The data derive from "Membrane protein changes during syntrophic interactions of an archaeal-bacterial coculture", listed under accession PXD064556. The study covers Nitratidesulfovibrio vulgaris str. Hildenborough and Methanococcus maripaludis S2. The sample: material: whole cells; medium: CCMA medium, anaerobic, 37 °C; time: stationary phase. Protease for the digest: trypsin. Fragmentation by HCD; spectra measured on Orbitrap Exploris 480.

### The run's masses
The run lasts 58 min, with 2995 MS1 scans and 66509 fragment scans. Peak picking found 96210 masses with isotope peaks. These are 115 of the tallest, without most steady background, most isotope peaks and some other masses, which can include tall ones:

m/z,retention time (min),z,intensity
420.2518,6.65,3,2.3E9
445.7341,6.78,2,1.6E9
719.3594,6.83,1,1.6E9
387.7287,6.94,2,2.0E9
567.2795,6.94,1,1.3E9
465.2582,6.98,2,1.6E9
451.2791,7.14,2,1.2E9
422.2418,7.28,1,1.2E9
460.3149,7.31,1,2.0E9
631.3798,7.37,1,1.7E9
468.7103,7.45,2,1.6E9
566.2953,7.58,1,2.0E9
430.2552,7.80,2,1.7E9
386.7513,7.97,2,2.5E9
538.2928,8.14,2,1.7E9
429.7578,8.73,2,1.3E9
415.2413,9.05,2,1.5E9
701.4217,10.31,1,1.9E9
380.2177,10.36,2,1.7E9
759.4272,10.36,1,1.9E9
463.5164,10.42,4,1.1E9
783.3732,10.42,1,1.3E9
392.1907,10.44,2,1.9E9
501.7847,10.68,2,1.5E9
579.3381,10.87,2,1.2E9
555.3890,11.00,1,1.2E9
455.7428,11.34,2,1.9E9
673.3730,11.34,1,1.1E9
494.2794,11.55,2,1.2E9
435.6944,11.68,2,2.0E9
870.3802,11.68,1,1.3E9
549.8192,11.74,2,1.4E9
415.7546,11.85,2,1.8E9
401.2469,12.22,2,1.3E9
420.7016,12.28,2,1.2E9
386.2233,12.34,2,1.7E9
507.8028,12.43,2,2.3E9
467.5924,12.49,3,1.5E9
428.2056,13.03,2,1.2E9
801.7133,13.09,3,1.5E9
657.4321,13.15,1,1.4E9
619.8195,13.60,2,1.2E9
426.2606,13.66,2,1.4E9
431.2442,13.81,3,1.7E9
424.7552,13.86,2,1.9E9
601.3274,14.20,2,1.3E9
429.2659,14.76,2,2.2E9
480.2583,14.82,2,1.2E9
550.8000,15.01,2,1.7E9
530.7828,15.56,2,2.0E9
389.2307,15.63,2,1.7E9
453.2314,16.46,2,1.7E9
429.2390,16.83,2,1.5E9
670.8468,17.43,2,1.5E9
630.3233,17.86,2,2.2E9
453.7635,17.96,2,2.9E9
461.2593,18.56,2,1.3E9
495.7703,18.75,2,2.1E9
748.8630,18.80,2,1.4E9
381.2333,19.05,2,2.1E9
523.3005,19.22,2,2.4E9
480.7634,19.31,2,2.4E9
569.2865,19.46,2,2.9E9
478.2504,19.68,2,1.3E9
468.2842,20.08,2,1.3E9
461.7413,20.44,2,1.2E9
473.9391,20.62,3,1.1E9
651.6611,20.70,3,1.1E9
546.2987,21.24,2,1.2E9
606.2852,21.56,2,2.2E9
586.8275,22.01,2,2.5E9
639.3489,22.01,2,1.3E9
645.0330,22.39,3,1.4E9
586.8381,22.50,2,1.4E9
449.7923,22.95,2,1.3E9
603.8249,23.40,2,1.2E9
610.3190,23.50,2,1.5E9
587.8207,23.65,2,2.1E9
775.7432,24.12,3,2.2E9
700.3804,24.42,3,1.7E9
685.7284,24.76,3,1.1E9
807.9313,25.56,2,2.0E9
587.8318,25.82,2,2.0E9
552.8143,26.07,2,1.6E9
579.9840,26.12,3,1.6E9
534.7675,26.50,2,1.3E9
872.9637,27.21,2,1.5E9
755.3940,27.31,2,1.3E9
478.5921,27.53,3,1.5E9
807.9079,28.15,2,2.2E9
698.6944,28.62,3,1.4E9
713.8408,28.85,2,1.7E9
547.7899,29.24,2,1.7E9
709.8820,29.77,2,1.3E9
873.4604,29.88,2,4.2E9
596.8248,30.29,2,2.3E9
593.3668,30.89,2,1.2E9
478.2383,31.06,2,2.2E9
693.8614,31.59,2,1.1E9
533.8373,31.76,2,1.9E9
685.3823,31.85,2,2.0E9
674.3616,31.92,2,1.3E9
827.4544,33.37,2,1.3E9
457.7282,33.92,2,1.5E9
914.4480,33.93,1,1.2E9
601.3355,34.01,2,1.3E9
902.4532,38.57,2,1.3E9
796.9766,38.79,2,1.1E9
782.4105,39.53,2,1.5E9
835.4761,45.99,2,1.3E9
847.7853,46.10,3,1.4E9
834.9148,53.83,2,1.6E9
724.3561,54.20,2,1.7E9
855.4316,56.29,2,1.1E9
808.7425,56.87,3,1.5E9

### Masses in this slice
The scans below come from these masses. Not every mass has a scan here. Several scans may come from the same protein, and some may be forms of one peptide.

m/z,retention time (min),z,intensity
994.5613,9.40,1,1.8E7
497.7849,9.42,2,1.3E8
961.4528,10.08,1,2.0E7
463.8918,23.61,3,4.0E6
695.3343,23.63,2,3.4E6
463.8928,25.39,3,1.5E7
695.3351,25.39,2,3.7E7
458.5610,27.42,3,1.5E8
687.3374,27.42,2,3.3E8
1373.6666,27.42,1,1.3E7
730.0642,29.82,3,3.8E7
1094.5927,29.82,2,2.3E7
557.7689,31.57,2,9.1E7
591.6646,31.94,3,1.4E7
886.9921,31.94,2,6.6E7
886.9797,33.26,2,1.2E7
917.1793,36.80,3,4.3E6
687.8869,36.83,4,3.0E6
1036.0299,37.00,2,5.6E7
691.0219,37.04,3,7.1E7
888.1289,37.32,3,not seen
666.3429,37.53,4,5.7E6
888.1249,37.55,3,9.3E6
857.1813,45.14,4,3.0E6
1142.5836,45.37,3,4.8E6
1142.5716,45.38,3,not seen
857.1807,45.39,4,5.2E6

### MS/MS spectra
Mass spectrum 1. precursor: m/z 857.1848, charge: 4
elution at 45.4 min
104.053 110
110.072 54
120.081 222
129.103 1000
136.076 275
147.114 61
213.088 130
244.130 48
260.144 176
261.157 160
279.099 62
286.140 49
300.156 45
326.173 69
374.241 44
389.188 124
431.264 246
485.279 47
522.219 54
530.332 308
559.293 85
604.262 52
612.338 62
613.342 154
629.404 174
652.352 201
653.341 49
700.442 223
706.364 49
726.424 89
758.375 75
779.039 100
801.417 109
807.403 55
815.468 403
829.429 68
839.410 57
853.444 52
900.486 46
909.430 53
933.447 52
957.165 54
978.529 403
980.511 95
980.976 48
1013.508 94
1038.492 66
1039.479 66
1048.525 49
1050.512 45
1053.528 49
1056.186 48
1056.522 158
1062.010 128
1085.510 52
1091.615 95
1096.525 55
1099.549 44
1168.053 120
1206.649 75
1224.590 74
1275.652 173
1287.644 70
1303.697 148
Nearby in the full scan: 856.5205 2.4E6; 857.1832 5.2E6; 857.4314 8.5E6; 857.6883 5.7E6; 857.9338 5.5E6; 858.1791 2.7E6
Possible sequences:
1. MKEGIFFGEGMKFVKDDYPDIYDAVVGLNK (0.99)
Source protein: Carboxymuconolactone decarboxylase-like domain-containing protein (MMP1156, Q6LY37, Methanococcus maripaludis)
Peak assignments:
- 104.053: immonium M
- 120.081: immonium F
- 129.103: y1-H2O
- 136.076: immonium Y
- 147.114: y1
- 213.088: internal PD
- 244.130: y2-NH3
- 260.144: b2
- 261.157: y2
- 279.099: internal DY
- 286.140: internal DAV
- 300.156: internal EGI
- 326.173: internal PDI
- 374.241: y3
- 389.188: b3
- 431.264: y4
- 522.219: internal KDDY
- 530.332: y5
- 559.293: b5
- 604.262: internal PDIYD
- 629.404: y6
- 652.352: y12++
- 700.442: y7
- 706.364: b6
- 779.039: b20+++
- 815.468: y8
- 853.444: b7
- 909.430: b23+++
- 978.529: y9
- 1056.186: y28+++
- 1056.522: y28+++ isotope
- 1062.010: b18++
- 1091.615: y10
- 1096.525: b10
- 1168.053: b20++
- 1206.649: y11
- 1224.590: b21++
- 1303.697: y12

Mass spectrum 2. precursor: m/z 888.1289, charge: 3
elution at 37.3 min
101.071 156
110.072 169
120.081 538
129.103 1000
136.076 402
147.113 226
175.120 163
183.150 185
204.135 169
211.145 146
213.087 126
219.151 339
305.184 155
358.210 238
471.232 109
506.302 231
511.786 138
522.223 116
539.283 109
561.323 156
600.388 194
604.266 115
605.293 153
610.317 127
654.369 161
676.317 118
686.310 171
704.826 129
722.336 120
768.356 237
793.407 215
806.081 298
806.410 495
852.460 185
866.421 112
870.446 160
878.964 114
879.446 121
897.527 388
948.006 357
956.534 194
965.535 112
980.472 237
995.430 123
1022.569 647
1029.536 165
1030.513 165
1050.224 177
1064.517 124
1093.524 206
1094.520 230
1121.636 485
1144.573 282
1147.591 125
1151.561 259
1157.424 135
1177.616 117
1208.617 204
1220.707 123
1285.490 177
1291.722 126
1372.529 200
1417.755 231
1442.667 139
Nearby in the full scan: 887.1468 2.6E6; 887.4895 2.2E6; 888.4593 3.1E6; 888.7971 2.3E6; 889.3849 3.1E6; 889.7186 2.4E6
Possible sequences:
1. FVKDDYPDIYDAVVGLNKAAYTGK (0.99)
Source protein: Carboxymuconolactone decarboxylase-like domain-containing protein (MMP1156, Q6LY37, Methanococcus maripaludis)
Peak assignments:
- 120.081: immonium F
- 129.103: y1-H2O
- 136.076: immonium Y
- 147.113: y1
- 204.135: y2
- 213.087: internal PD
- 219.151: a2
- 305.184: y3
- 358.210: b3-NH3
- 511.786: y10++
- 522.223: internal KDDY
- 539.283: y5
- 561.323: y11++
- 604.266: internal PDIYD
- 605.293: b5
- 610.317: y6
- 686.310: b11++
- 768.356: b6
- 852.460: y8
- 948.006: y18++
- 965.535: y9
- 1022.569: y10
- 1029.536: y19++
- 1093.524: b9
- 1094.520: b9 isotope
- 1121.636: y11
- 1144.573: y21++
- 1208.617: y22++
- 1220.707: y12
- 1291.722: y13
- 1442.667: b12

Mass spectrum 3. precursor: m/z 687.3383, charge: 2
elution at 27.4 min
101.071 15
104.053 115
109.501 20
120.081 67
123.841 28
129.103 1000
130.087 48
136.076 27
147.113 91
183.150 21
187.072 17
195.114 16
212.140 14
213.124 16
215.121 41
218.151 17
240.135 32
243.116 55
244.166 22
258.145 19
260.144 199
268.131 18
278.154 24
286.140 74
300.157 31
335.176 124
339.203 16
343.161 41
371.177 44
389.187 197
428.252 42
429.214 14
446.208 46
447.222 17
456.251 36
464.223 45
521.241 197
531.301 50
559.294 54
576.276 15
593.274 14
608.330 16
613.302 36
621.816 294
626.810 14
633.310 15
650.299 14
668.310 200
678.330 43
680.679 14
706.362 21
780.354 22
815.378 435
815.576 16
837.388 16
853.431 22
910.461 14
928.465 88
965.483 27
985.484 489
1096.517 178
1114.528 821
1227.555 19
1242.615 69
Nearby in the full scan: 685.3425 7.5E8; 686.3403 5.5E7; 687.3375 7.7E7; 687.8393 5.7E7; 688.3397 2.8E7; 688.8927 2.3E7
Relative to scan 1, the neutral mass is about 2052.05 Da lighter. Recurring here: that scan's b2, b3, b5, b6, b7, b10 and y1.
Possible sequences:
1. MKEGIFFGEGMK (0.99)
Source protein: Carboxymuconolactone decarboxylase-like domain-containing protein (MMP1156, Q6LY37, Methanococcus maripaludis)
Peak assignments:
- 104.053: immonium M
- 120.081: immonium F
- 129.103: y1-H2O
- 130.087: y1-NH3
- 147.113: y1
- 187.072: internal EG
- 240.135: internal KE-H2O
- 243.116: b2-NH3
- 258.145: internal KE
- 260.144: b2
- 278.154: y2
- 300.157: internal EGI
- 335.176: y3
- 371.177: b3-H2O
- 389.187: b3
- 428.252: internal KEGI
- 446.208: b4
- 447.222: b8-NH3++
- 464.223: y4
- 521.241: y5
- 531.301: a5
- 559.294: b5
- 613.302: y11-NH3++
- 621.816: y11++
- 650.299: y6-H2O
- 668.310: y6
- 678.330: p-H2O++
- 706.362: b6
- 815.378: y7
- 853.431: b7
- 910.461: b8
- 928.465: y8
- 985.484: y9
- 1096.517: b10
- 1114.528: y10
- 1227.555: b11
- 1242.615: y11

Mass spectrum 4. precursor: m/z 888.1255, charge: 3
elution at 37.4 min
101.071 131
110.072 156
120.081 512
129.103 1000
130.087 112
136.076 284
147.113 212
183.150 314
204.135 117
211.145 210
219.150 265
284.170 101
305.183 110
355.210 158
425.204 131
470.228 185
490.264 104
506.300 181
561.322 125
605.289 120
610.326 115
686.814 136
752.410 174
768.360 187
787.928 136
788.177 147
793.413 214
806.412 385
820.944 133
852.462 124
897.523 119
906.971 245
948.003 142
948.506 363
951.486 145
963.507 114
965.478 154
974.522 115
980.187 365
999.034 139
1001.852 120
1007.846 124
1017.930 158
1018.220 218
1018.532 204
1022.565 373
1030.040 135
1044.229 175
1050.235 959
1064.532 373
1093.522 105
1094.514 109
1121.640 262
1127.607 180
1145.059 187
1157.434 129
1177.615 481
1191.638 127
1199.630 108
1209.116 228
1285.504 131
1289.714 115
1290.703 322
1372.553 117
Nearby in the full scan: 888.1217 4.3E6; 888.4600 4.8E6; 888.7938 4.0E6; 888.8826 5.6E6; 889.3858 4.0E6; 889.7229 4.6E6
The same precursor as scan 2 and at about the same time. Recurring here: that scan's y2, y3, y6, y8, y10, y11, y11++ and y18++.
Possible sequences:
1. FVKDDYPDIYDAVVGLNKAAYTGK (0.90)
Source protein: Carboxymuconolactone decarboxylase-like domain-containing protein (MMP1156, Q6LY37, Methanococcus maripaludis)
Peak assignments:
- 120.081: immonium F
- 129.103: y1-H2O
- 130.087: y1-NH3
- 136.076: immonium Y
- 147.113: y1
- 204.135: y2
- 219.150: a2
- 305.183: y3
- 490.264: b4
- 561.322: y11++
- 605.289: b5
- 610.326: y6
- 768.360: b6
- 852.462: y8
- 948.003: y18++
- 1022.565: y10
- 1093.522: b9
- 1121.640: y11

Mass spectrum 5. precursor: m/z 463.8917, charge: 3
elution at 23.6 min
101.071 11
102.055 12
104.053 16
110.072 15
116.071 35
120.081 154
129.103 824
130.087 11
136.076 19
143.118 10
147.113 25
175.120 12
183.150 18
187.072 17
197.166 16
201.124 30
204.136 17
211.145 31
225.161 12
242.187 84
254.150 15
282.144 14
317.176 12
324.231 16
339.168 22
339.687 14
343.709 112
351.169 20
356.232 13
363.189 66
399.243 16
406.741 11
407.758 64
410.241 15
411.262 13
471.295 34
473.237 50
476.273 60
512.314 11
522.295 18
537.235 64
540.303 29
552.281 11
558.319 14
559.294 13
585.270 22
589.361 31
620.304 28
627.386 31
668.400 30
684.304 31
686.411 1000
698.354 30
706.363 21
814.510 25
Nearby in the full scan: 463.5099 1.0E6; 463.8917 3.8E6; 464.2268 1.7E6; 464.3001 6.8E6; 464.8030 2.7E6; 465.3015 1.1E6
Relative to scan 3, the neutral mass is about 15.99 Da heavier. The peaks in common include that scan's b5, b6 and y1. Shifted by that mass: that scan's y3 to 351.169, y5 to 537.235, y6 to 684.304.
Possible sequences:
1. MKEGIFFGEGM(+15.99)K (0.90)
Source protein: Carboxymuconolactone decarboxylase-like domain-containing protein (MMP1156, Q6LY37, Methanococcus maripaludis)
Peak assignments:
- 102.055: immonium E
- 104.053: immonium M
- 120.081: immonium F
- 129.103: y1-H2O
- 130.087: y1-NH3
- 147.113: y1
- 351.169: y3
- 473.237: y5-CH4SO
- 537.235: y5
- 559.294: b5
- 620.304: y6-CH4SO
- 684.304: y6
- 706.363: b6

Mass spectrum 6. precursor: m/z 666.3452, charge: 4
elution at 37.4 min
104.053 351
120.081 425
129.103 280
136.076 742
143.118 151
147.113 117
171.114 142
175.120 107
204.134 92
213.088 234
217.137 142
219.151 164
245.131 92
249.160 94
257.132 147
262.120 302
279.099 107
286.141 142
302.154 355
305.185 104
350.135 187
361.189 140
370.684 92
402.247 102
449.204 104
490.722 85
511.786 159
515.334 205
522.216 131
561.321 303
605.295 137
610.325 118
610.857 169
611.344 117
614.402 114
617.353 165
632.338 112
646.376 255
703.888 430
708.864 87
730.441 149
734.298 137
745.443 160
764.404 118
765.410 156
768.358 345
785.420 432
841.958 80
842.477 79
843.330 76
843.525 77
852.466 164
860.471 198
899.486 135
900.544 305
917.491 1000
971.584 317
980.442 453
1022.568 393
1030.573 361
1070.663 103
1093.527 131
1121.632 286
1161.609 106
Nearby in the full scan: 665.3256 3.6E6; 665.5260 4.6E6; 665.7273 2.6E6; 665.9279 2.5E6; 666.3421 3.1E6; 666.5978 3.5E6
Same neutral mass as scan 4, at another charge and at about the same time. Recurring here: scan 4's y1, y2, y3, y6, y8, y10, y11 and y11++.
Possible sequences:
1. FVKDDYPDIYDAVVGLNKAAYTGK (0.99)
Source protein: Carboxymuconolactone decarboxylase-like domain-containing protein (MMP1156, Q6LY37, Methanococcus maripaludis)
Peak assignments:
- 120.081: immonium F
- 129.103: y1-H2O
- 136.076: immonium Y
- 143.118: internal AV-CO
- 147.113: y1
- 171.114: internal AV
- 204.134: y2
- 213.088: internal PD
- 219.151: a2
- 279.099: internal DY
- 286.141: internal DAV
- 305.185: y3
- 350.135: internal YDA
- 449.204: internal YDAV
- 490.722: b8++
- 511.786: y10++
- 561.321: y11++
- 605.295: b5
- 610.325: y6
- 610.857: y12++
- 632.338: y18+++
- 646.376: y13++
- 703.888: y14++
- 768.358: b6
- 785.420: y15++
- 841.958: y16++
- 852.466: y8
- 899.486: y17++
- 980.442: b8
- 1022.568: y10
- 1093.527: b9
- 1121.632: y11

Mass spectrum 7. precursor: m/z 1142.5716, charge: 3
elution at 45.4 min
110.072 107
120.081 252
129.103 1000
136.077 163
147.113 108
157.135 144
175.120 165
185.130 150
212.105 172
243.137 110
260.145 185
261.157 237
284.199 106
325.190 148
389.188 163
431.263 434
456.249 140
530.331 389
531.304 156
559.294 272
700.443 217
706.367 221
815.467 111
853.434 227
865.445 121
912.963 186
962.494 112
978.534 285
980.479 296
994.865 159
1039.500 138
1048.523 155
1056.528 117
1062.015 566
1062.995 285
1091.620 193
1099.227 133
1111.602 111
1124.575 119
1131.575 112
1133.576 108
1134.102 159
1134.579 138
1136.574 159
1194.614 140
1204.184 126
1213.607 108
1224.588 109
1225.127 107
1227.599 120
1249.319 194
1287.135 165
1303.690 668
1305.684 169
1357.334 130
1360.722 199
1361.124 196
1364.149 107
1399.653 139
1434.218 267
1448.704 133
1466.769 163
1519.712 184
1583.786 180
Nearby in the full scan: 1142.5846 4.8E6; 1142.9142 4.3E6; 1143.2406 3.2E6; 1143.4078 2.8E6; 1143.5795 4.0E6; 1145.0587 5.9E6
Same neutral mass as scan 1, at another charge and at about the same time. The peaks in common include scan 1's y2, y4, y5, y7, y8, y9, y10 and y12.
Possible sequences:
1. MKEGIFFGEGMKFVKDDYPDIYDAVVGLNK (0.99)
Source protein: Carboxymuconolactone decarboxylase-like domain-containing protein (MMP1156, Q6LY37, Methanococcus maripaludis)
Peak assignments:
- 120.081: immonium F
- 129.103: y1-H2O
- 136.077: immonium Y
- 147.113: y1
- 260.145: b2
- 261.157: y2
- 389.188: b3
- 431.263: y4
- 530.331: y5
- 559.294: b5
- 700.443: y7
- 706.367: b6
- 815.467: y8
- 853.434: b7
- 865.445: b15++
- 912.963: y16++
- 962.494: y17++
- 978.534: y9
- 980.479: b17++
- 1039.500: b9
- 1062.015: b18++
- 1091.620: y10
- 1136.574: p-H2O+++
- 1224.588: b21++
- 1287.135: y23++
- 1303.690: y12
- 1434.218: y25++
- 1448.704: b25++
- 1466.769: y13
- 1583.786: y28++

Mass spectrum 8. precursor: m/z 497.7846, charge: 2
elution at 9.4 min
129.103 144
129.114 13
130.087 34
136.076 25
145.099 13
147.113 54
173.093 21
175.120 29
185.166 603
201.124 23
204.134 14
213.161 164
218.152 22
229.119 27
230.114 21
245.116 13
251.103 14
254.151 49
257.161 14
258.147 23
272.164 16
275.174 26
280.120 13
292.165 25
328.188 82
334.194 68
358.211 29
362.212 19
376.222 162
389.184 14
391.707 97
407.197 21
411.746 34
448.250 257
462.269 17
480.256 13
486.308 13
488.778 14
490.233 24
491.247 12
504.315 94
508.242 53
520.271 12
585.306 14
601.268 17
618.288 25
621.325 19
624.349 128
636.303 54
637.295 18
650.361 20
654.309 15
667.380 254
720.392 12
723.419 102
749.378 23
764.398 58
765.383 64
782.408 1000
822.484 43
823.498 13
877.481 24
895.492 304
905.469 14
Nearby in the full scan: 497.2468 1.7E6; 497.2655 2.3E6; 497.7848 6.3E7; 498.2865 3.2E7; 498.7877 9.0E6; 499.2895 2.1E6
Possible sequences:
1. VLDYKTQK (0.99)
Source protein: Carboxymuconolactone decarboxylase-like domain-containing protein (MMP1156, Q6LY37, Methanococcus maripaludis)
Peak assignments:
- 129.103: y1-H2O
- 130.087: y1-NH3
- 136.076: immonium Y
- 147.113: y1
- 185.166: a2
- 201.124: internal LD-CO
- 213.161: b2
- 229.119: internal LD
- 230.114: internal TQ
- 257.161: y2-H2O
- 258.147: y2-NH3
- 275.174: y2
- 292.165: internal YK
- 328.188: b3
- 334.194: y5++
- 358.211: y3-H2O
- 376.222: y3
- 391.707: y6++
- 407.197: internal DYK
- 448.250: y7++
- 486.308: y4-H2O
- 488.778: p-H2O++
- 504.315: y4
- 508.242: internal DYKT
- 667.380: y5
- 720.392: b6
- 764.398: y6-H2O
- 765.383: y6-NH3
- 782.408: y6
- 877.481: y7-H2O
- 895.492: y7
Another precursor seems to contribute: ATVVGYTKR, 2+, precursor 497.79. Ions: b2 173.093, y1 175.120, b3 272.164, y5 624.349, y6 723.419, y7 822.484

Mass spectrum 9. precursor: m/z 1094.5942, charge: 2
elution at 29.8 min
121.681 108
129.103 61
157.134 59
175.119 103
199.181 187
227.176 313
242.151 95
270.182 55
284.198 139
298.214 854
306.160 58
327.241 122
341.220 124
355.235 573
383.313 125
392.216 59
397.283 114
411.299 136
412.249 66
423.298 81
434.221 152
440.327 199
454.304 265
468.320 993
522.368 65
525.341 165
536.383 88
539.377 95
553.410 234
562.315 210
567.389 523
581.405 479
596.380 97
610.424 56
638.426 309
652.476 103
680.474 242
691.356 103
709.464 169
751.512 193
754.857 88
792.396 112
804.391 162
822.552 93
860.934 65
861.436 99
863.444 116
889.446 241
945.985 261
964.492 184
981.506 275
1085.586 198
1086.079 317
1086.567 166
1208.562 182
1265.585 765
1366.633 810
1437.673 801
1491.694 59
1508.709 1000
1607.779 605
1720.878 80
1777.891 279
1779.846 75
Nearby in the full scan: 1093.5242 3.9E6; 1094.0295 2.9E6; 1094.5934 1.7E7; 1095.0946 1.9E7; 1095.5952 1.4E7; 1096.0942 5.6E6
Possible sequences:
1. LIAIGIVAATGDETATEKQMR (0.99)
Source protein: Carboxymuconolactone decarboxylase-like domain-containing protein (MMP1156, Q6LY37, Methanococcus maripaludis)
Peak assignments:
- 175.119: y1
- 199.181: a2
- 227.176: b2
- 242.151: internal AIG
- 270.182: internal GIV
- 284.198: internal IGI
- 298.214: b3
- 306.160: y2
- 341.220: internal GIVA
- 355.235: internal IAIG
- 411.299: b4
- 434.221: y3
- 440.327: a5
- 468.320: b5
- 553.410: a6
- 562.315: y4
- 581.405: b6
- 652.476: a7
- 680.474: b7
- 691.356: y5
- 751.512: b8
- 754.857: y14++
- 804.391: y15++
- 822.552: b9
- 860.934: y16++
- 861.436: y16++ isotope
- 863.444: y7
- 889.446: y17++
- 945.985: y18++
- 964.492: y8
- 981.506: y19++
- 1085.586: p-H2O++
- 1086.079: p-NH3++
- 1208.562: y10
- 1265.585: y11
- 1366.633: y12
- 1437.673: y13
- 1491.694: y14-NH3
- 1508.709: y14
- 1607.779: y15
- 1777.891: y17

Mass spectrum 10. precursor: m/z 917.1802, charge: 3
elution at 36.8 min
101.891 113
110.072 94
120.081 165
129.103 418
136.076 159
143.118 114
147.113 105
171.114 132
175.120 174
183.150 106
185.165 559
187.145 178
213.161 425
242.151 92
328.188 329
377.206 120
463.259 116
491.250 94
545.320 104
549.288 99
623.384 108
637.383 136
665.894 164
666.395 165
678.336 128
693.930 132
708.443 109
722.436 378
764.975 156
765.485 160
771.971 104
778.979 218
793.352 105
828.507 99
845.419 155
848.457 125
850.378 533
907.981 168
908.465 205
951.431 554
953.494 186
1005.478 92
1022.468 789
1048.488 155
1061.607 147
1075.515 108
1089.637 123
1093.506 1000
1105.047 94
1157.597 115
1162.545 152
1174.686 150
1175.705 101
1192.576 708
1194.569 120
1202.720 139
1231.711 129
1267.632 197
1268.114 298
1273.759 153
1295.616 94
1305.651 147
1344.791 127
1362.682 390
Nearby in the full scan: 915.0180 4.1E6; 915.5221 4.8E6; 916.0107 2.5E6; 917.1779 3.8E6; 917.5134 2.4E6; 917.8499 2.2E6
Possible sequences:
1. VLDYKTQKLIAIGIVAATGDETATEK at M+1 (0.99)
Source protein: Carboxymuconolactone decarboxylase-like domain-containing protein (MMP1156, Q6LY37, Methanococcus maripaludis)
Peak assignments:
- 129.103: y1-H2O
- 136.076: immonium Y
- 143.118: internal IG-CO
- 147.113: y1
- 171.114: internal IG
- 185.165: a2
- 213.161: b2
- 242.151: internal AIG
- 328.188: b3
- 377.206: y3
- 463.259: a4
- 491.250: b4
- 545.320: b9++
- 549.288: y5
- 637.383: b11++
- 678.336: y6
- 693.930: b12++
- 722.436: b13++
- 778.979: b14++
- 828.507: b15++
- 848.457: b7
- 850.378: y8
- 951.431: y9
- 1022.468: y10
- 1089.637: b9
- 1093.506: y11
- 1192.576: y12
- 1202.720: b10
- 1273.759: b11
- 1305.651: y13
- 1362.682: y14

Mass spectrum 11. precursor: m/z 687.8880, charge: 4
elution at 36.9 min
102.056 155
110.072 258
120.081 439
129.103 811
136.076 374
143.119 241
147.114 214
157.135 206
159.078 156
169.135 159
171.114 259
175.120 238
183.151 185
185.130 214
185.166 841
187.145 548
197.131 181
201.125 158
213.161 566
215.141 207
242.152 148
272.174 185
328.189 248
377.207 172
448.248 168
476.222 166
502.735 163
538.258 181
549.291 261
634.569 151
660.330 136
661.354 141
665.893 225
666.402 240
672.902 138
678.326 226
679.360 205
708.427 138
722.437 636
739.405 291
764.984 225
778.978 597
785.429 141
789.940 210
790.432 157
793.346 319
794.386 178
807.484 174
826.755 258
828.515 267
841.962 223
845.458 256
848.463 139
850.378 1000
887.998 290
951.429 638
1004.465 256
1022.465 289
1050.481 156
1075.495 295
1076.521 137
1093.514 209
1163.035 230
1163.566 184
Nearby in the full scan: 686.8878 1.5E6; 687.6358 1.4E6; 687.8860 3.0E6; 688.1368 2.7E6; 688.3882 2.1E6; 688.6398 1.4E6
Relative to scan 8, the neutral mass is about 1753.97 Da heavier. The peaks in common include that scan's b2, b3 and y1.
Possible sequences:
1. VLDYKTQKLIAIGIVAATGDETATEK (0.99)
Source protein: Carboxymuconolactone decarboxylase-like domain-containing protein (MMP1156, Q6LY37, Methanococcus maripaludis)
Peak assignments:
- 102.056: immonium E
- 129.103: y1-H2O
- 136.076: immonium Y
- 143.119: internal IG-CO
- 147.114: y1
- 157.135: internal IA-CO
- 159.078: internal TG
- 171.114: internal IG
- 185.130: internal IA
- 185.166: a2
- 213.161: b2
- 242.152: internal AIG
- 328.189: b3
- 377.207: y3
- 448.248: y4
- 476.222: y9++
- 502.735: y10-H2O++
- 538.258: y11-H2O++
- 549.291: y5
- 660.330: y6-H2O
- 678.326: y6
- 722.437: b13++
- 778.978: b14++
- 793.346: y7
- 828.515: b15++
- 848.463: b7
- 850.378: y8
- 951.429: y9
- 1004.465: y10-H2O
- 1022.465: y10
- 1075.495: y11-H2O
- 1093.514: y11

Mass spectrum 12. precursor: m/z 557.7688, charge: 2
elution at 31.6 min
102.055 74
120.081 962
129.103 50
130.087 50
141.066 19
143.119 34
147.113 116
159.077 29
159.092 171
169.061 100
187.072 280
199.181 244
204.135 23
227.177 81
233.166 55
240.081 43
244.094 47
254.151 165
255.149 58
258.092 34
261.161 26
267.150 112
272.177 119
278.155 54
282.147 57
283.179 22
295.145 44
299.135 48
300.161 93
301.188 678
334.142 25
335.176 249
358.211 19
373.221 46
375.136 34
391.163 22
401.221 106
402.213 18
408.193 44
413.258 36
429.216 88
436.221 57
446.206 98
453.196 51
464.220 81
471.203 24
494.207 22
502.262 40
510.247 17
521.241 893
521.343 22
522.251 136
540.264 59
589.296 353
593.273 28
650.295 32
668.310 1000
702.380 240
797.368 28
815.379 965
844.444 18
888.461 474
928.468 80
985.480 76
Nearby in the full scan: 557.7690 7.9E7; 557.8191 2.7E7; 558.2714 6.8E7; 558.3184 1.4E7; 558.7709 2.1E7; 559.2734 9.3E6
Compared with scan 3, the neutral mass is about 259.14 Da lighter. Recurring here: that scan's y2, y3, y4, y5, y6, y7, y8 and y9. Shifted by that mass: scan 3's b4 to 187.072 (b2 here).
Possible sequences:
1. EGIFFGEGMK (0.99)
Source protein: Carboxymuconolactone decarboxylase-like domain-containing protein (MMP1156, Q6LY37, Methanococcus maripaludis)
Peak assignments:
- 102.055: a1
- 120.081: immonium F
- 129.103: y1-H2O
- 130.087: y1-NH3
- 147.113: y1
- 159.077: a2
- 169.061: b2-H2O
- 187.072: b2
- 233.166: internal IF-CO
- 244.094: internal GEG
- 261.161: internal IF
- 267.150: internal FF-CO
- 278.155: y2
- 282.147: b3-H2O
- 295.145: internal FF
- 334.142: internal FGE
- 335.176: y3
- 375.136: internal GEGM
- 391.163: internal FGEG
- 408.193: y7++
- 429.216: b4-H2O
- 446.206: y4-H2O
- 464.220: y4
- 521.241: y5
- 650.295: y6-H2O
- 668.310: y6
- 797.368: y7-H2O
- 815.379: y7
- 928.468: y8
- 985.480: y9
Another precursor seems to contribute: LIWLSETPR, 2+, precursor 557.82. Ions: b2 227.177, y3 373.221, b3 413.258, y4 502.262, y5 589.296, y6 702.380, y7 888.461

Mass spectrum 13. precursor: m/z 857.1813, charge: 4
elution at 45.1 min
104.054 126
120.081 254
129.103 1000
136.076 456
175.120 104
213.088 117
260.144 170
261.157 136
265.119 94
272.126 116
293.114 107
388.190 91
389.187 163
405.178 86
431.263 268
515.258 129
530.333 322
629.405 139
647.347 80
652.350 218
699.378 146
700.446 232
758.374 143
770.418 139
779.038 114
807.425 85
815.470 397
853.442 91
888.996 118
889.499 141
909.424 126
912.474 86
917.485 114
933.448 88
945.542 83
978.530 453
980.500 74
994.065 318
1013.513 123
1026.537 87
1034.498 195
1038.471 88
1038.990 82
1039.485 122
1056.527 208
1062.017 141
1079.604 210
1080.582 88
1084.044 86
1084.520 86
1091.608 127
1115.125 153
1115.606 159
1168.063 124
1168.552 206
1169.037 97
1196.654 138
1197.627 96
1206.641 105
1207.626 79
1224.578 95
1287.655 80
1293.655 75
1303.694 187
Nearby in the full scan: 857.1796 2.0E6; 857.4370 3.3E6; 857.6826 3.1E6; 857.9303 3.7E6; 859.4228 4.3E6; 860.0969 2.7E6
Same neutral mass as scan 7, at another charge and at about the same time. Shared peaks include that scan's y2, y4, y5, y7, y8, y9, y10 and y12.
Possible sequences:
1. MKEGIFFGEGMKFVKDDYPDIYDAVVGLNK (0.90)
Source protein: Carboxymuconolactone decarboxylase-like domain-containing protein (MMP1156, Q6LY37, Methanococcus maripaludis)
Peak assignments:
- 104.054: immonium M
- 120.081: immonium F
- 129.103: y1-H2O
- 136.076: immonium Y
- 213.088: internal PD
- 260.144: b2
- 261.157: y2
- 389.187: b3
- 431.263: y4
- 530.333: y5
- 629.405: y6
- 652.350: y12++
- 700.446: y7
- 779.038: b20+++
- 815.470: y8
- 853.442: b7
- 909.424: b23+++
- 978.530: y9
- 1039.485: b9
- 1062.017: b18++
- 1091.608: y10
- 1168.063: b20++
- 1206.641: y11
- 1224.578: b21++
- 1303.694: y12

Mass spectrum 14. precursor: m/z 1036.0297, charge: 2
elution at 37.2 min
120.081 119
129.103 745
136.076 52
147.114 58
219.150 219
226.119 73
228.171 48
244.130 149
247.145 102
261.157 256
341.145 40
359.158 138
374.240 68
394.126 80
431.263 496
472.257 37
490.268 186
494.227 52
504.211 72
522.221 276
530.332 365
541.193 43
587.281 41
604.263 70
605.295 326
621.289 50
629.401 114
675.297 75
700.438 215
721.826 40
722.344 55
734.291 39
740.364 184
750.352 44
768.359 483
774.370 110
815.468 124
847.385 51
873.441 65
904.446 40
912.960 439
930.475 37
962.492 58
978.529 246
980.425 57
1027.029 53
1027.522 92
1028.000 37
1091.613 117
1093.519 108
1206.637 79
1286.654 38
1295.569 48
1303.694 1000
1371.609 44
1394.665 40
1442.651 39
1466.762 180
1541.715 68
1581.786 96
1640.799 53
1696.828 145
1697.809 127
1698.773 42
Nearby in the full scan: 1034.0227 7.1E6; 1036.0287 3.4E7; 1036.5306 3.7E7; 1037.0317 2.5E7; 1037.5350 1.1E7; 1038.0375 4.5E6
Compared with scan 6, this peptide measures about 591.31 Da lighter. Recurring here: scan 6's b5, b6, b9 and y1. Shifted by that mass: scan 6's y8 to 261.157 (y2 here), y10 to 431.263 (y4 here), y11 to 530.332 (y5 here).
Possible sequences:
1. FVKDDYPDIYDAVVGLNK (0.99)
Source protein: Carboxymuconolactone decarboxylase-like domain-containing protein (MMP1156, Q6LY37, Methanococcus maripaludis)
Peak assignments:
- 120.081: immonium F
- 129.103: y1-H2O
- 136.076: immonium Y
- 147.114: y1
- 219.150: a2
- 228.171: internal VK
- 244.130: y2-NH3
- 247.145: b2
- 261.157: y2
- 359.158: internal KDD
- 374.240: y3
- 394.126: internal DDY
- 431.263: y4
- 472.257: b4-H2O
- 490.268: b4
- 522.221: internal KDDY
- 530.332: y5
- 587.281: b5-H2O
- 604.263: internal PDIYD
- 605.295: b5
- 629.401: y6
- 675.297: internal PDIYDA
- 700.438: y7
- 721.826: b12++
- 740.364: a6
- 750.352: b6-H2O
- 768.359: b6
- 815.468: y8
- 904.446: y16-NH3++
- 912.960: y16++
- 962.492: y17++
- 978.529: y9
- 1027.029: p-H2O++
- 1027.522: p-NH3++
- 1091.613: y10
- 1093.519: b9
- 1206.637: y11
- 1286.654: y12-NH3
- 1303.694: y12
- 1371.609: b11
- 1442.651: b12
- 1466.762: y13
- 1541.715: b13
- 1581.786: y14
- 1640.799: b14
- 1696.828: y15
- 1697.809: b15

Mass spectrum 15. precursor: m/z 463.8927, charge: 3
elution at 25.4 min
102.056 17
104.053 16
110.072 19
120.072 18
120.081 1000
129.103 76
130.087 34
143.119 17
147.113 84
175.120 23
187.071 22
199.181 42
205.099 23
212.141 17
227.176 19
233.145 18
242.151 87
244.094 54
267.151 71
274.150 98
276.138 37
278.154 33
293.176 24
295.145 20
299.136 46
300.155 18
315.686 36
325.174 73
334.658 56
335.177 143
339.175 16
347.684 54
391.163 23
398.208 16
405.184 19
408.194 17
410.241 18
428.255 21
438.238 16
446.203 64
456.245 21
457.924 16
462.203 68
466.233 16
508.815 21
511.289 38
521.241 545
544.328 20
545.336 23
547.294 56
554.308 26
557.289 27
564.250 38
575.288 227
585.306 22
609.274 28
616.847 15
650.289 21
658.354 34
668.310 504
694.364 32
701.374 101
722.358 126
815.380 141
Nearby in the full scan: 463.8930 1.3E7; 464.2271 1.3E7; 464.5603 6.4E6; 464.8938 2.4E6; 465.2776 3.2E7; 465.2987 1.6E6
Against scan 3, the neutral mass is about 15.99 Da heavier. Recurring here: that scan's y1, y2, y3, y5, y6 and y7. Moved by the same mass: that scan's b2 to 276.138, b3 to 405.184, b4 to 462.203, b5 to 575.288, b6 to 722.358.
Possible sequences:
1. M(+15.99)KEGIFFGEGMK (0.99)
Source protein: Carboxymuconolactone decarboxylase-like domain-containing protein (MMP1156, Q6LY37, Methanococcus maripaludis)
Peak assignments:
- 102.056: immonium E
- 104.053: immonium M
- 120.081: immonium F
- 129.103: y1-H2O
- 130.087: y1-NH3
- 147.113: y1
- 187.071: internal EG
- 205.099: internal FG
- 212.141: b2-CH4SO
- 244.094: internal GEG
- 267.151: internal FF-CO
- 276.138: b2
- 278.154: y2
- 295.145: internal FF
- 300.155: internal EGI
- 334.658: y6++
- 335.177: y3
- 391.163: internal FGEG
- 398.208: b4-CH4SO
- 405.184: b3
- 408.194: y7++
- 428.255: internal KEGI
- 462.203: b4
- 511.289: b5-CH4SO
- 521.241: y5
- 547.294: a5
- 575.288: b5
- 658.354: b6-CH4SO
- 668.310: y6
- 694.364: a6
- 722.358: b6
- 815.380: y7

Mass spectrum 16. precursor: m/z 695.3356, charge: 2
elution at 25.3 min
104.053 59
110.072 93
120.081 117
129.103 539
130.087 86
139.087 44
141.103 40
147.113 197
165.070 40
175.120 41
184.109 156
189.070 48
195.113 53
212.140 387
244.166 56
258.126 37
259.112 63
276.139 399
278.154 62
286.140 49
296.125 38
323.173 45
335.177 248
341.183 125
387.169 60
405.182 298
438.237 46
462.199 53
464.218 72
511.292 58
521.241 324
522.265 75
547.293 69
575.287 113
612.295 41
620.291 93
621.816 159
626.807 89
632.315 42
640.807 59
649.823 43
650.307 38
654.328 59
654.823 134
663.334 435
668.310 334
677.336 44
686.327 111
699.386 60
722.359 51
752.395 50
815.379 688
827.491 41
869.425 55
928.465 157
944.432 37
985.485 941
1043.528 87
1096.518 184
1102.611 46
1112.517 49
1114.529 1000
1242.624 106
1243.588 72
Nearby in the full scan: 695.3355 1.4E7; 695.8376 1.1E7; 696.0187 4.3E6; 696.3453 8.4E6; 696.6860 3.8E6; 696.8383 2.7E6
Same neutral mass as scan 15, in a different charge state and at about the same time. Shared peaks include scan 15's b5, b6, y1, y2, y3, y5, y6 and y7.
Possible sequences:
1. M(+15.99)KEGIFFGEGMK (0.99)
Source protein: Carboxymuconolactone decarboxylase-like domain-containing protein (MMP1156, Q6LY37, Methanococcus maripaludis)
Peak assignments:
- 104.053: immonium M
- 120.081: immonium F
- 129.103: y1-H2O
- 130.087: y1-NH3
- 147.113: y1
- 189.070: internal GM
- 212.140: b2-CH4SO
- 258.126: b2-H2O
- 259.112: b2-NH3
- 276.139: b2
- 278.154: y2
- 335.177: y3
- 341.183: b3-CH4SO
- 387.169: b3-H2O
- 405.182: b3
- 462.199: b4
- 464.218: y4
- 511.292: b5-CH4SO
- 521.241: y5
- 547.293: a5
- 575.287: b5
- 621.816: y11++
- 663.334: p-CH4SO++
- 668.310: y6
- 686.327: p-H2O++
- 722.359: b6
- 815.379: y7
- 869.425: b7
- 928.465: y8
- 985.485: y9
- 1096.518: y10-H2O
- 1112.517: b10
- 1114.529: y10
- 1242.624: y11

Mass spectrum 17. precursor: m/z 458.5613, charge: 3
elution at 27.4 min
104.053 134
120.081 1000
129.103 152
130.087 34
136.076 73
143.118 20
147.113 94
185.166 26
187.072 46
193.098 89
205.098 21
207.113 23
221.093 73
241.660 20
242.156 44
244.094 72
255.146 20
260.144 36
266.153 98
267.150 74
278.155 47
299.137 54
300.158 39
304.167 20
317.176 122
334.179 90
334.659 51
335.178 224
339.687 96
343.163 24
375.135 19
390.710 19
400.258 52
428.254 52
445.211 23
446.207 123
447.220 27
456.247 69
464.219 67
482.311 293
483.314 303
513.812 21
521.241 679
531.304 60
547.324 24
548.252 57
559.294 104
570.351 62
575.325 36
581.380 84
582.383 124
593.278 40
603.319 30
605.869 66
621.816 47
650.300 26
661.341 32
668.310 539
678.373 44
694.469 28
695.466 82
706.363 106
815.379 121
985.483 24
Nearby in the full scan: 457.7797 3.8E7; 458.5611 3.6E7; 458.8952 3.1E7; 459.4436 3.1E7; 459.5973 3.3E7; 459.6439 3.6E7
The same neutral mass as scan 3, in a different charge state and at about the same time. The peaks in common include that scan's y2, y3, y4, y5, y6, y7, y9 and y11++.
Possible sequences:
1. MKEGIFFGEGMK (0.99)
Source protein: Carboxymuconolactone decarboxylase-like domain-containing protein (MMP1156, Q6LY37, Methanococcus maripaludis)
Peak assignments:
- 104.053: immonium M
- 120.081: immonium F
- 129.103: y1-H2O
- 130.087: y1-NH3
- 147.113: y1
- 187.072: internal EG
- 205.098: internal FG
- 244.094: internal GEG
- 260.144: b2
- 278.155: y2
- 300.158: internal EGI
- 334.659: y6++
- 335.178: y3
- 375.135: internal GEGM
- 428.254: internal KEGI
- 446.207: b4
- 447.220: b8-NH3++
- 464.219: y4
- 521.241: y5
- 559.294: b5
- 621.816: y11++
- 650.300: y6-H2O
- 668.310: y6
- 706.363: b6
- 815.379: y7
- 985.483: y9
Another precursor seems to contribute: GYIVPLPR, 2+, precursor 457.78. Ions: b2 221.093, b3 334.179, y4 482.311, y5 581.380, y6 694.469

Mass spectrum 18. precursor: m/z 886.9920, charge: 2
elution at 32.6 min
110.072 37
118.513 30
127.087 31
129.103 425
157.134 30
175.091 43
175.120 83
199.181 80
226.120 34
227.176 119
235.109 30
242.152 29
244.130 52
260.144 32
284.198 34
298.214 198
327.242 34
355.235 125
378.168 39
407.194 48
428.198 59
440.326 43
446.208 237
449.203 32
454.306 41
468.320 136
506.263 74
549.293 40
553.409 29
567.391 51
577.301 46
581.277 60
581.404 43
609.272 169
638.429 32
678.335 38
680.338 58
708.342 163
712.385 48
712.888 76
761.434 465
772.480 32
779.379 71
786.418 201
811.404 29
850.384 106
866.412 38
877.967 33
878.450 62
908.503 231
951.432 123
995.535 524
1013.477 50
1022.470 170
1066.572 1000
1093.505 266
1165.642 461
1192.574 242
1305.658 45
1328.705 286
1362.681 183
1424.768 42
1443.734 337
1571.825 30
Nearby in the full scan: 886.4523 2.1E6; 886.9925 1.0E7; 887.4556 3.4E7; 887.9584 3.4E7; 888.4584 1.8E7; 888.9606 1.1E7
Relative to scan 9, the neutral mass is about 415.20 Da lighter. Shared peaks include scan 9's b2, b3, b5 and b6. Shifted by that mass: scan 9's y8 to 549.293 (y5 here), y11 to 850.384 (y8 here), y12 to 951.432 (y9 here), y13 to 1022.470 (y10 here), y14 to 1093.505 (y11 here).
Possible sequences:
1. LIAIGIVAATGDETATEK (0.99)
Source protein: Carboxymuconolactone decarboxylase-like domain-containing protein (MMP1156, Q6LY37, Methanococcus maripaludis)
Peak assignments:
- 129.103: y1-H2O
- 199.181: a2
- 226.120: internal AAT-H2O
- 227.176: b2
- 242.152: internal AIG
- 244.130: internal AAT
- 284.198: internal IGI
- 298.214: b3
- 355.235: internal IAIG
- 440.326: a5
- 468.320: b5
- 549.293: y5
- 553.409: a6
- 581.404: b6
- 678.335: y6
- 850.384: y8
- 951.432: y9
- 1022.470: y10
- 1093.505: y11
- 1192.574: y12
- 1305.658: y13
- 1362.681: y14
Another precursor seems to contribute: AMKDYVASFPYAAIAR, 2+, precursor 887.46. Ions: y1 175.120, b4 446.208, b5 609.272, b6 708.342, y7 761.434, b7 779.379, b8 866.412, y8 908.503, y9 995.535, b9 1013.477, y10 1066.572, y11 1165.642, y12 1328.705, y13 1443.734, y14 1571.825

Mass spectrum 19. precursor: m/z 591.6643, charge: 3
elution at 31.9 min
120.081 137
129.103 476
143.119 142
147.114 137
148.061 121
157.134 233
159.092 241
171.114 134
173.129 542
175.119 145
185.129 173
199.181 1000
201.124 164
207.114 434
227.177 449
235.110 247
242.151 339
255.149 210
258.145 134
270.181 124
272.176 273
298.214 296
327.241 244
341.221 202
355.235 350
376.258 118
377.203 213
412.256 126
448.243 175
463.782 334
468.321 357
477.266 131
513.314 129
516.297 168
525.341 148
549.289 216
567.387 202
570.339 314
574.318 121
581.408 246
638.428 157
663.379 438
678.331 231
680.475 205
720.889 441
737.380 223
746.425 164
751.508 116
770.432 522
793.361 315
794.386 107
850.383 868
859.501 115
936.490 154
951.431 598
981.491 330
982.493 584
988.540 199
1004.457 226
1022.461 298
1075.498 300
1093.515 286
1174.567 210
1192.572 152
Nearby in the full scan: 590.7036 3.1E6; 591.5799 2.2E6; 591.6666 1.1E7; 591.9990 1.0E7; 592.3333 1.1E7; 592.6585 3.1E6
Same neutral mass as scan 18, in a different charge state. Recurring here: that scan's b6, y5, y6, y8, y9, y10, y11 and y12.
Possible sequences:
1. LIAIGIVAATGDETATEK (0.98)
Source protein: Carboxymuconolactone decarboxylase-like domain-containing protein (MMP1156, Q6LY37, Methanococcus maripaludis)
Peak assignments:
- 129.103: y1-H2O
- 143.119: internal IG-CO
- 147.114: y1
- 157.134: internal IA-CO
- 171.114: internal IG
- 185.129: internal IA
- 199.181: a2
- 227.177: b2
- 242.151: internal AIG
- 258.145: y2-H2O
- 270.181: internal GIV
- 298.214: b3
- 341.221: internal GIVA
- 355.235: internal IAIG
- 377.203: y3
- 448.243: y4
- 468.321: b5
- 549.289: y5
- 581.408: b6
- 678.331: y6
- 680.475: b7
- 751.508: b8
- 793.361: y7
- 850.383: y8
- 951.431: y9
- 1004.457: y10-H2O
- 1022.461: y10
- 1075.498: y11-H2O
- 1093.515: y11
- 1174.567: y12-H2O
- 1192.572: y12

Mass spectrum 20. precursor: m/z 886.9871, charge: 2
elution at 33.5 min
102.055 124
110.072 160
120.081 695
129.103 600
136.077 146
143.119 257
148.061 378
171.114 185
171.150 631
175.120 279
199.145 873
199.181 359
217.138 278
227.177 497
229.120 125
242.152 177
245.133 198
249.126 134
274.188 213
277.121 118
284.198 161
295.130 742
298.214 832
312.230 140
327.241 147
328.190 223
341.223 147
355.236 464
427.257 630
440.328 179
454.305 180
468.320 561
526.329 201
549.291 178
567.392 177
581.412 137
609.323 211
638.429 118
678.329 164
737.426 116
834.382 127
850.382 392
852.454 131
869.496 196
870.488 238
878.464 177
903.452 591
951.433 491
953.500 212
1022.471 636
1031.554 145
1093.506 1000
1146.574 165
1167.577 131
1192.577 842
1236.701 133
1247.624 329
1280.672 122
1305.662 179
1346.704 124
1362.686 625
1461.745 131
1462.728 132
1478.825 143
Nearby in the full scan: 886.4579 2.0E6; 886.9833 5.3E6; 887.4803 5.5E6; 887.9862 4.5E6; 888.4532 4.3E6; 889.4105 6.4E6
Same precursor as scan 18. Shared peaks include scan 18's y6, y8, y9, y10, y11, y12, y13 and y14.
Possible sequences:
1. LIAIGIVAATGDETATEK (0.99)
Source protein: Carboxymuconolactone decarboxylase-like domain-containing protein (MMP1156, Q6LY37, Methanococcus maripaludis)
Peak assignments:
- 102.055: immonium E
- 129.103: y1-H2O
- 199.181: a2
- 227.177: b2
- 242.152: internal AIG
- 284.198: internal IGI
- 298.214: b3
- 341.223: internal GIVA
- 355.236: internal IAIG
- 440.328: a5
- 468.320: b5
- 549.291: y5
- 678.329: y6
- 850.382: y8
- 951.433: y9
- 1022.471: y10
- 1093.506: y11
- 1192.577: y12
- 1305.662: y13
- 1362.686: y14
Another precursor seems to contribute: VVLDVTDKPPATIEFE, 2+, precursor 886.98. Ions: y1 148.061, b2 199.145, y2 295.130, b3 312.230, b4 427.257, b5 526.329, y8 903.452, y10 1146.574, y11 1247.624, b14 1478.825

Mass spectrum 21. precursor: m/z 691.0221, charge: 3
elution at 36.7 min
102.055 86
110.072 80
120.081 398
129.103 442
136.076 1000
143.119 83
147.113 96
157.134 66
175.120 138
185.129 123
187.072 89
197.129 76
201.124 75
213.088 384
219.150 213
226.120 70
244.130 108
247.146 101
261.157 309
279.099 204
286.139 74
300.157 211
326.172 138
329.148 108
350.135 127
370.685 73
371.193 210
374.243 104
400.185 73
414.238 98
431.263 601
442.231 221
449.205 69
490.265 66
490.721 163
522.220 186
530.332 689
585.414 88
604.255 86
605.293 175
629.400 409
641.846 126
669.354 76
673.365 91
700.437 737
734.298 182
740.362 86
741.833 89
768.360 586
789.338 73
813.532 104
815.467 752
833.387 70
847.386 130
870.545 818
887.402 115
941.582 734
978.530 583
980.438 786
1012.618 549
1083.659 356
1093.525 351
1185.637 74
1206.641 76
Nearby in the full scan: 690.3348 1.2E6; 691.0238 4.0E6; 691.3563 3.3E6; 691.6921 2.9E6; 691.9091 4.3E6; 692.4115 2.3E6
The same neutral mass as scan 14, at another charge and at about the same time. The peaks in common include scan 14's y3, y4, y5, y6, y7, y8, y9 and y11.
Possible sequences:
1. FVKDDYPDIYDAVVGLNK (0.99)
Source protein: Carboxymuconolactone decarboxylase-like domain-containing protein (MMP1156, Q6LY37, Methanococcus maripaludis)
Peak assignments:
- 120.081: immonium F
- 129.103: y1-H2O
- 136.076: immonium Y
- 147.113: y1
- 213.088: internal PD
- 219.150: a2
- 244.130: y2-NH3
- 247.146: b2
- 261.157: y2
- 279.099: internal DY
- 286.139: internal DAV
- 326.172: internal PDI
- 350.135: internal YDA
- 374.243: y3
- 414.238: y4-NH3
- 431.263: y4
- 449.205: internal YDAV
- 490.265: b4
- 490.721: b8++
- 522.220: internal KDDY
- 530.332: y5
- 605.293: b5
- 629.400: y6
- 700.437: y7
- 740.362: a6
- 768.360: b6
- 815.467: y8
- 978.530: y9
- 980.438: b8
- 1093.525: b9
- 1206.641: y11
Another precursor seems to contribute: ADIAAAGLDLVVVR, 2+, precursor 691.91. Ions: y1 175.120, b2 187.072, b3 300.157, b4 371.193, b5 442.231, y5 585.414, y8 870.545, y9 941.582, y10 1012.618, y11 1083.659

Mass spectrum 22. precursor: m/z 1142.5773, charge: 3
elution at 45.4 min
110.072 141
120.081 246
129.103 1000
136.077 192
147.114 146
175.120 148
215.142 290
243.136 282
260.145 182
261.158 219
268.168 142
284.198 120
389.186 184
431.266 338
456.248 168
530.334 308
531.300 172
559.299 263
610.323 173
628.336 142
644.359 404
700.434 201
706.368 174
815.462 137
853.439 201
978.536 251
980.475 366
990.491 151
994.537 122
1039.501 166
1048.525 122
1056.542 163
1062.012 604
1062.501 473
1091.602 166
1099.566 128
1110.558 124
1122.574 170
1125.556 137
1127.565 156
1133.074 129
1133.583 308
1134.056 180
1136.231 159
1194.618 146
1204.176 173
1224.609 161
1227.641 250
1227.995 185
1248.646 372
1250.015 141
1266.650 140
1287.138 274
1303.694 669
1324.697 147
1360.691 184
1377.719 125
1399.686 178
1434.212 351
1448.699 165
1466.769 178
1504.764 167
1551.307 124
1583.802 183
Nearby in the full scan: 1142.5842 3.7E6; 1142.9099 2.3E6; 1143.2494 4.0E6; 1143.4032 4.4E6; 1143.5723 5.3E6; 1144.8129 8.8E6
Same neutral mass as scan 1, at another charge and at about the same time. Recurring here: scan 1's y2, y4, y5, y7, y8, y9, y10 and y12.
Possible sequences:
1. MKEGIFFGEGMKFVKDDYPDIYDAVVGLNK (0.99)
Source protein: Carboxymuconolactone decarboxylase-like domain-containing protein (MMP1156, Q6LY37, Methanococcus maripaludis)
Peak assignments:
- 120.081: immonium F
- 129.103: y1-H2O
- 136.077: immonium Y
- 147.114: y1
- 260.145: b2
- 261.158: y2
- 389.186: b3
- 431.266: y4
- 530.334: y5
- 531.300: a5
- 559.299: b5
- 700.434: y7
- 706.368: b6
- 815.462: y8
- 853.439: b7
- 978.536: y9
- 980.475: b17++
- 1039.501: b9
- 1062.012: b18++
- 1091.602: y10
- 1110.558: b19++
- 1224.609: b21++
- 1287.138: y23++
- 1303.694: y12
- 1360.691: y24++
- 1434.212: y25++
- 1448.699: b25++
- 1466.769: y13
- 1583.802: y28++

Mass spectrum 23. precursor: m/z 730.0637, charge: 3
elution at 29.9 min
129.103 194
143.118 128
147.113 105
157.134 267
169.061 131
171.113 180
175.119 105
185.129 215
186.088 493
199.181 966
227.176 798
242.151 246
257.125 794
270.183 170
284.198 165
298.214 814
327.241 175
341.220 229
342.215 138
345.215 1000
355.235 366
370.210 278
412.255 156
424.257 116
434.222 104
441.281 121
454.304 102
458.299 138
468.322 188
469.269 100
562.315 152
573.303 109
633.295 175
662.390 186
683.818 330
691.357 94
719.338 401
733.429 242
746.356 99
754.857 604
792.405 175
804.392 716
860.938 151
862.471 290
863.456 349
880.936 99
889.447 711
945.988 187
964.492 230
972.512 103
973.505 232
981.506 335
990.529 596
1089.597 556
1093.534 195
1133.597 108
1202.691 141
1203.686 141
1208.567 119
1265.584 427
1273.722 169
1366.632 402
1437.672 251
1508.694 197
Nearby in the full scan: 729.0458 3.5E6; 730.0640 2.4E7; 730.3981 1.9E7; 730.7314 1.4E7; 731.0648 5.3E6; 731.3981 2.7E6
Same neutral mass as scan 9, at another charge and at about the same time. Shared peaks include scan 9's y13, y14, y14++, y15++, y16++, y17++, y18++ and y19++.
Possible sequences:
1. LIAIGIVAATGDETATEKQMR (0.99)
Source protein: Carboxymuconolactone decarboxylase-like domain-containing protein (MMP1156, Q6LY37, Methanococcus maripaludis)
Peak assignments:
- 143.118: internal IG-CO
- 157.134: internal IA-CO
- 171.113: internal IG
- 175.119: y1
- 185.129: internal IA
- 199.181: a2
- 227.176: b2
- 242.151: internal AIG
- 270.183: internal GIV
- 284.198: internal IGI
- 298.214: b3
- 341.220: internal GIVA
- 355.235: internal IAIG
- 434.222: y3
- 468.322: b5
- 562.315: y4
- 633.295: y11++
- 683.818: y12++
- 691.357: y5
- 719.338: y13++
- 754.857: y14++
- 792.405: y6
- 804.392: y15++
- 860.938: y16++
- 880.936: y17-NH3++
- 889.447: y17++
- 945.988: y18++
- 964.492: y8
- 981.506: y19++
- 1093.534: y9
- 1208.567: y10
- 1265.584: y11
- 1366.632: y12
- 1437.672: y13
- 1508.694: y14

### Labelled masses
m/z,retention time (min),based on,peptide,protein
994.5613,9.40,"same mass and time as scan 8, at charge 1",VLDYKTQK,Carboxymuconolactone decarboxylase-like domain-containing protein (Q6LY37)
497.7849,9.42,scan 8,VLDYKTQK,Carboxymuconolactone decarboxylase-like domain-containing protein (Q6LY37)
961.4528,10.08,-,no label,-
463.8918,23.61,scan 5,MKEGIFFGEGM(+15.99)K,Carboxymuconolactone decarboxylase-like domain-containing protein (Q6LY37)
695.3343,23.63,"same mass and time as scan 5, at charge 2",MKEGIFFGEGM(+15.99)K,Carboxymuconolactone decarboxylase-like domain-containing protein (Q6LY37)
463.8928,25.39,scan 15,M(+15.99)KEGIFFGEGMK,Carboxymuconolactone decarboxylase-like domain-containing protein (Q6LY37)
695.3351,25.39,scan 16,M(+15.99)KEGIFFGEGMK,Carboxymuconolactone decarboxylase-like domain-containing protein (Q6LY37)
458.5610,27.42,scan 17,MKEGIFFGEGMK,Carboxymuconolactone decarboxylase-like domain-containing protein (Q6LY37)
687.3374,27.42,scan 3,MKEGIFFGEGMK,Carboxymuconolactone decarboxylase-like domain-containing protein (Q6LY37)
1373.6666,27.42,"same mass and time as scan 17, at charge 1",MKEGIFFGEGMK,Carboxymuconolactone decarboxylase-like domain-containing protein (Q6LY37)
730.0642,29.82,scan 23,LIAIGIVAATGDETATEKQMR,Carboxymuconolactone decarboxylase-like domain-containing protein (Q6LY37)
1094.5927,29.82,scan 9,LIAIGIVAATGDETATEKQMR,Carboxymuconolactone decarboxylase-like domain-containing protein (Q6LY37)
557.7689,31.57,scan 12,EGIFFGEGMK,Carboxymuconolactone decarboxylase-like domain-containing protein (Q6LY37)
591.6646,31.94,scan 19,LIAIGIVAATGDETATEK,Carboxymuconolactone decarboxylase-like domain-containing protein (Q6LY37)
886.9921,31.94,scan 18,LIAIGIVAATGDETATEK,Carboxymuconolactone decarboxylase-like domain-containing protein (Q6LY37)
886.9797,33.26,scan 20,LIAIGIVAATGDETATEK,Carboxymuconolactone decarboxylase-like domain-containing protein (Q6LY37)
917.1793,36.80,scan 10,VLDYKTQKLIAIGIVAATGDETATEK at M+1,Carboxymuconolactone decarboxylase-like domain-containing protein (Q6LY37)
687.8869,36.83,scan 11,VLDYKTQKLIAIGIVAATGDETATEK,Carboxymuconolactone decarboxylase-like domain-containing protein (Q6LY37)
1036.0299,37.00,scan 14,FVKDDYPDIYDAVVGLNK,Carboxymuconolactone decarboxylase-like domain-containing protein (Q6LY37)
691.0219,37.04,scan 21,FVKDDYPDIYDAVVGLNK,Carboxymuconolactone decarboxylase-like domain-containing protein (Q6LY37)
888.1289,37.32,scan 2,FVKDDYPDIYDAVVGLNKAAYTGK,Carboxymuconolactone decarboxylase-like domain-containing protein (Q6LY37)
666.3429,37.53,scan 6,FVKDDYPDIYDAVVGLNKAAYTGK,Carboxymuconolactone decarboxylase-like domain-containing protein (Q6LY37)
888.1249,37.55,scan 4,FVKDDYPDIYDAVVGLNKAAYTGK,Carboxymuconolactone decarboxylase-like domain-containing protein (Q6LY37)
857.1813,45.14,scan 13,MKEGIFFGEGMKFVKDDYPDIYDAVVGLNK,Carboxymuconolactone decarboxylase-like domain-containing protein (Q6LY37)
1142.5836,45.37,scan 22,MKEGIFFGEGMKFVKDDYPDIYDAVVGLNK,Carboxymuconolactone decarboxylase-like domain-containing protein (Q6LY37)
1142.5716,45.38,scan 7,MKEGIFFGEGMKFVKDDYPDIYDAVVGLNK,Carboxymuconolactone decarboxylase-like domain-containing protein (Q6LY37)
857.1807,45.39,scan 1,MKEGIFFGEGMKFVKDDYPDIYDAVVGLNK,Carboxymuconolactone decarboxylase-like domain-containing protein (Q6LY37)

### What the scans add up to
- Scans 1, 2, 3, 4, 5, 6, 7, 8, 9, 10, 11, 12, 13, 14, 15, 16, 17, 18, 19, 20, 21, 22 and 23: 9 peptides of Carboxymuconolactone decarboxylase-like domain-containing protein (MMP1156, Q6LY37, Methanococcus maripaludis). These scans cover residues 1-65 of its 104 residues.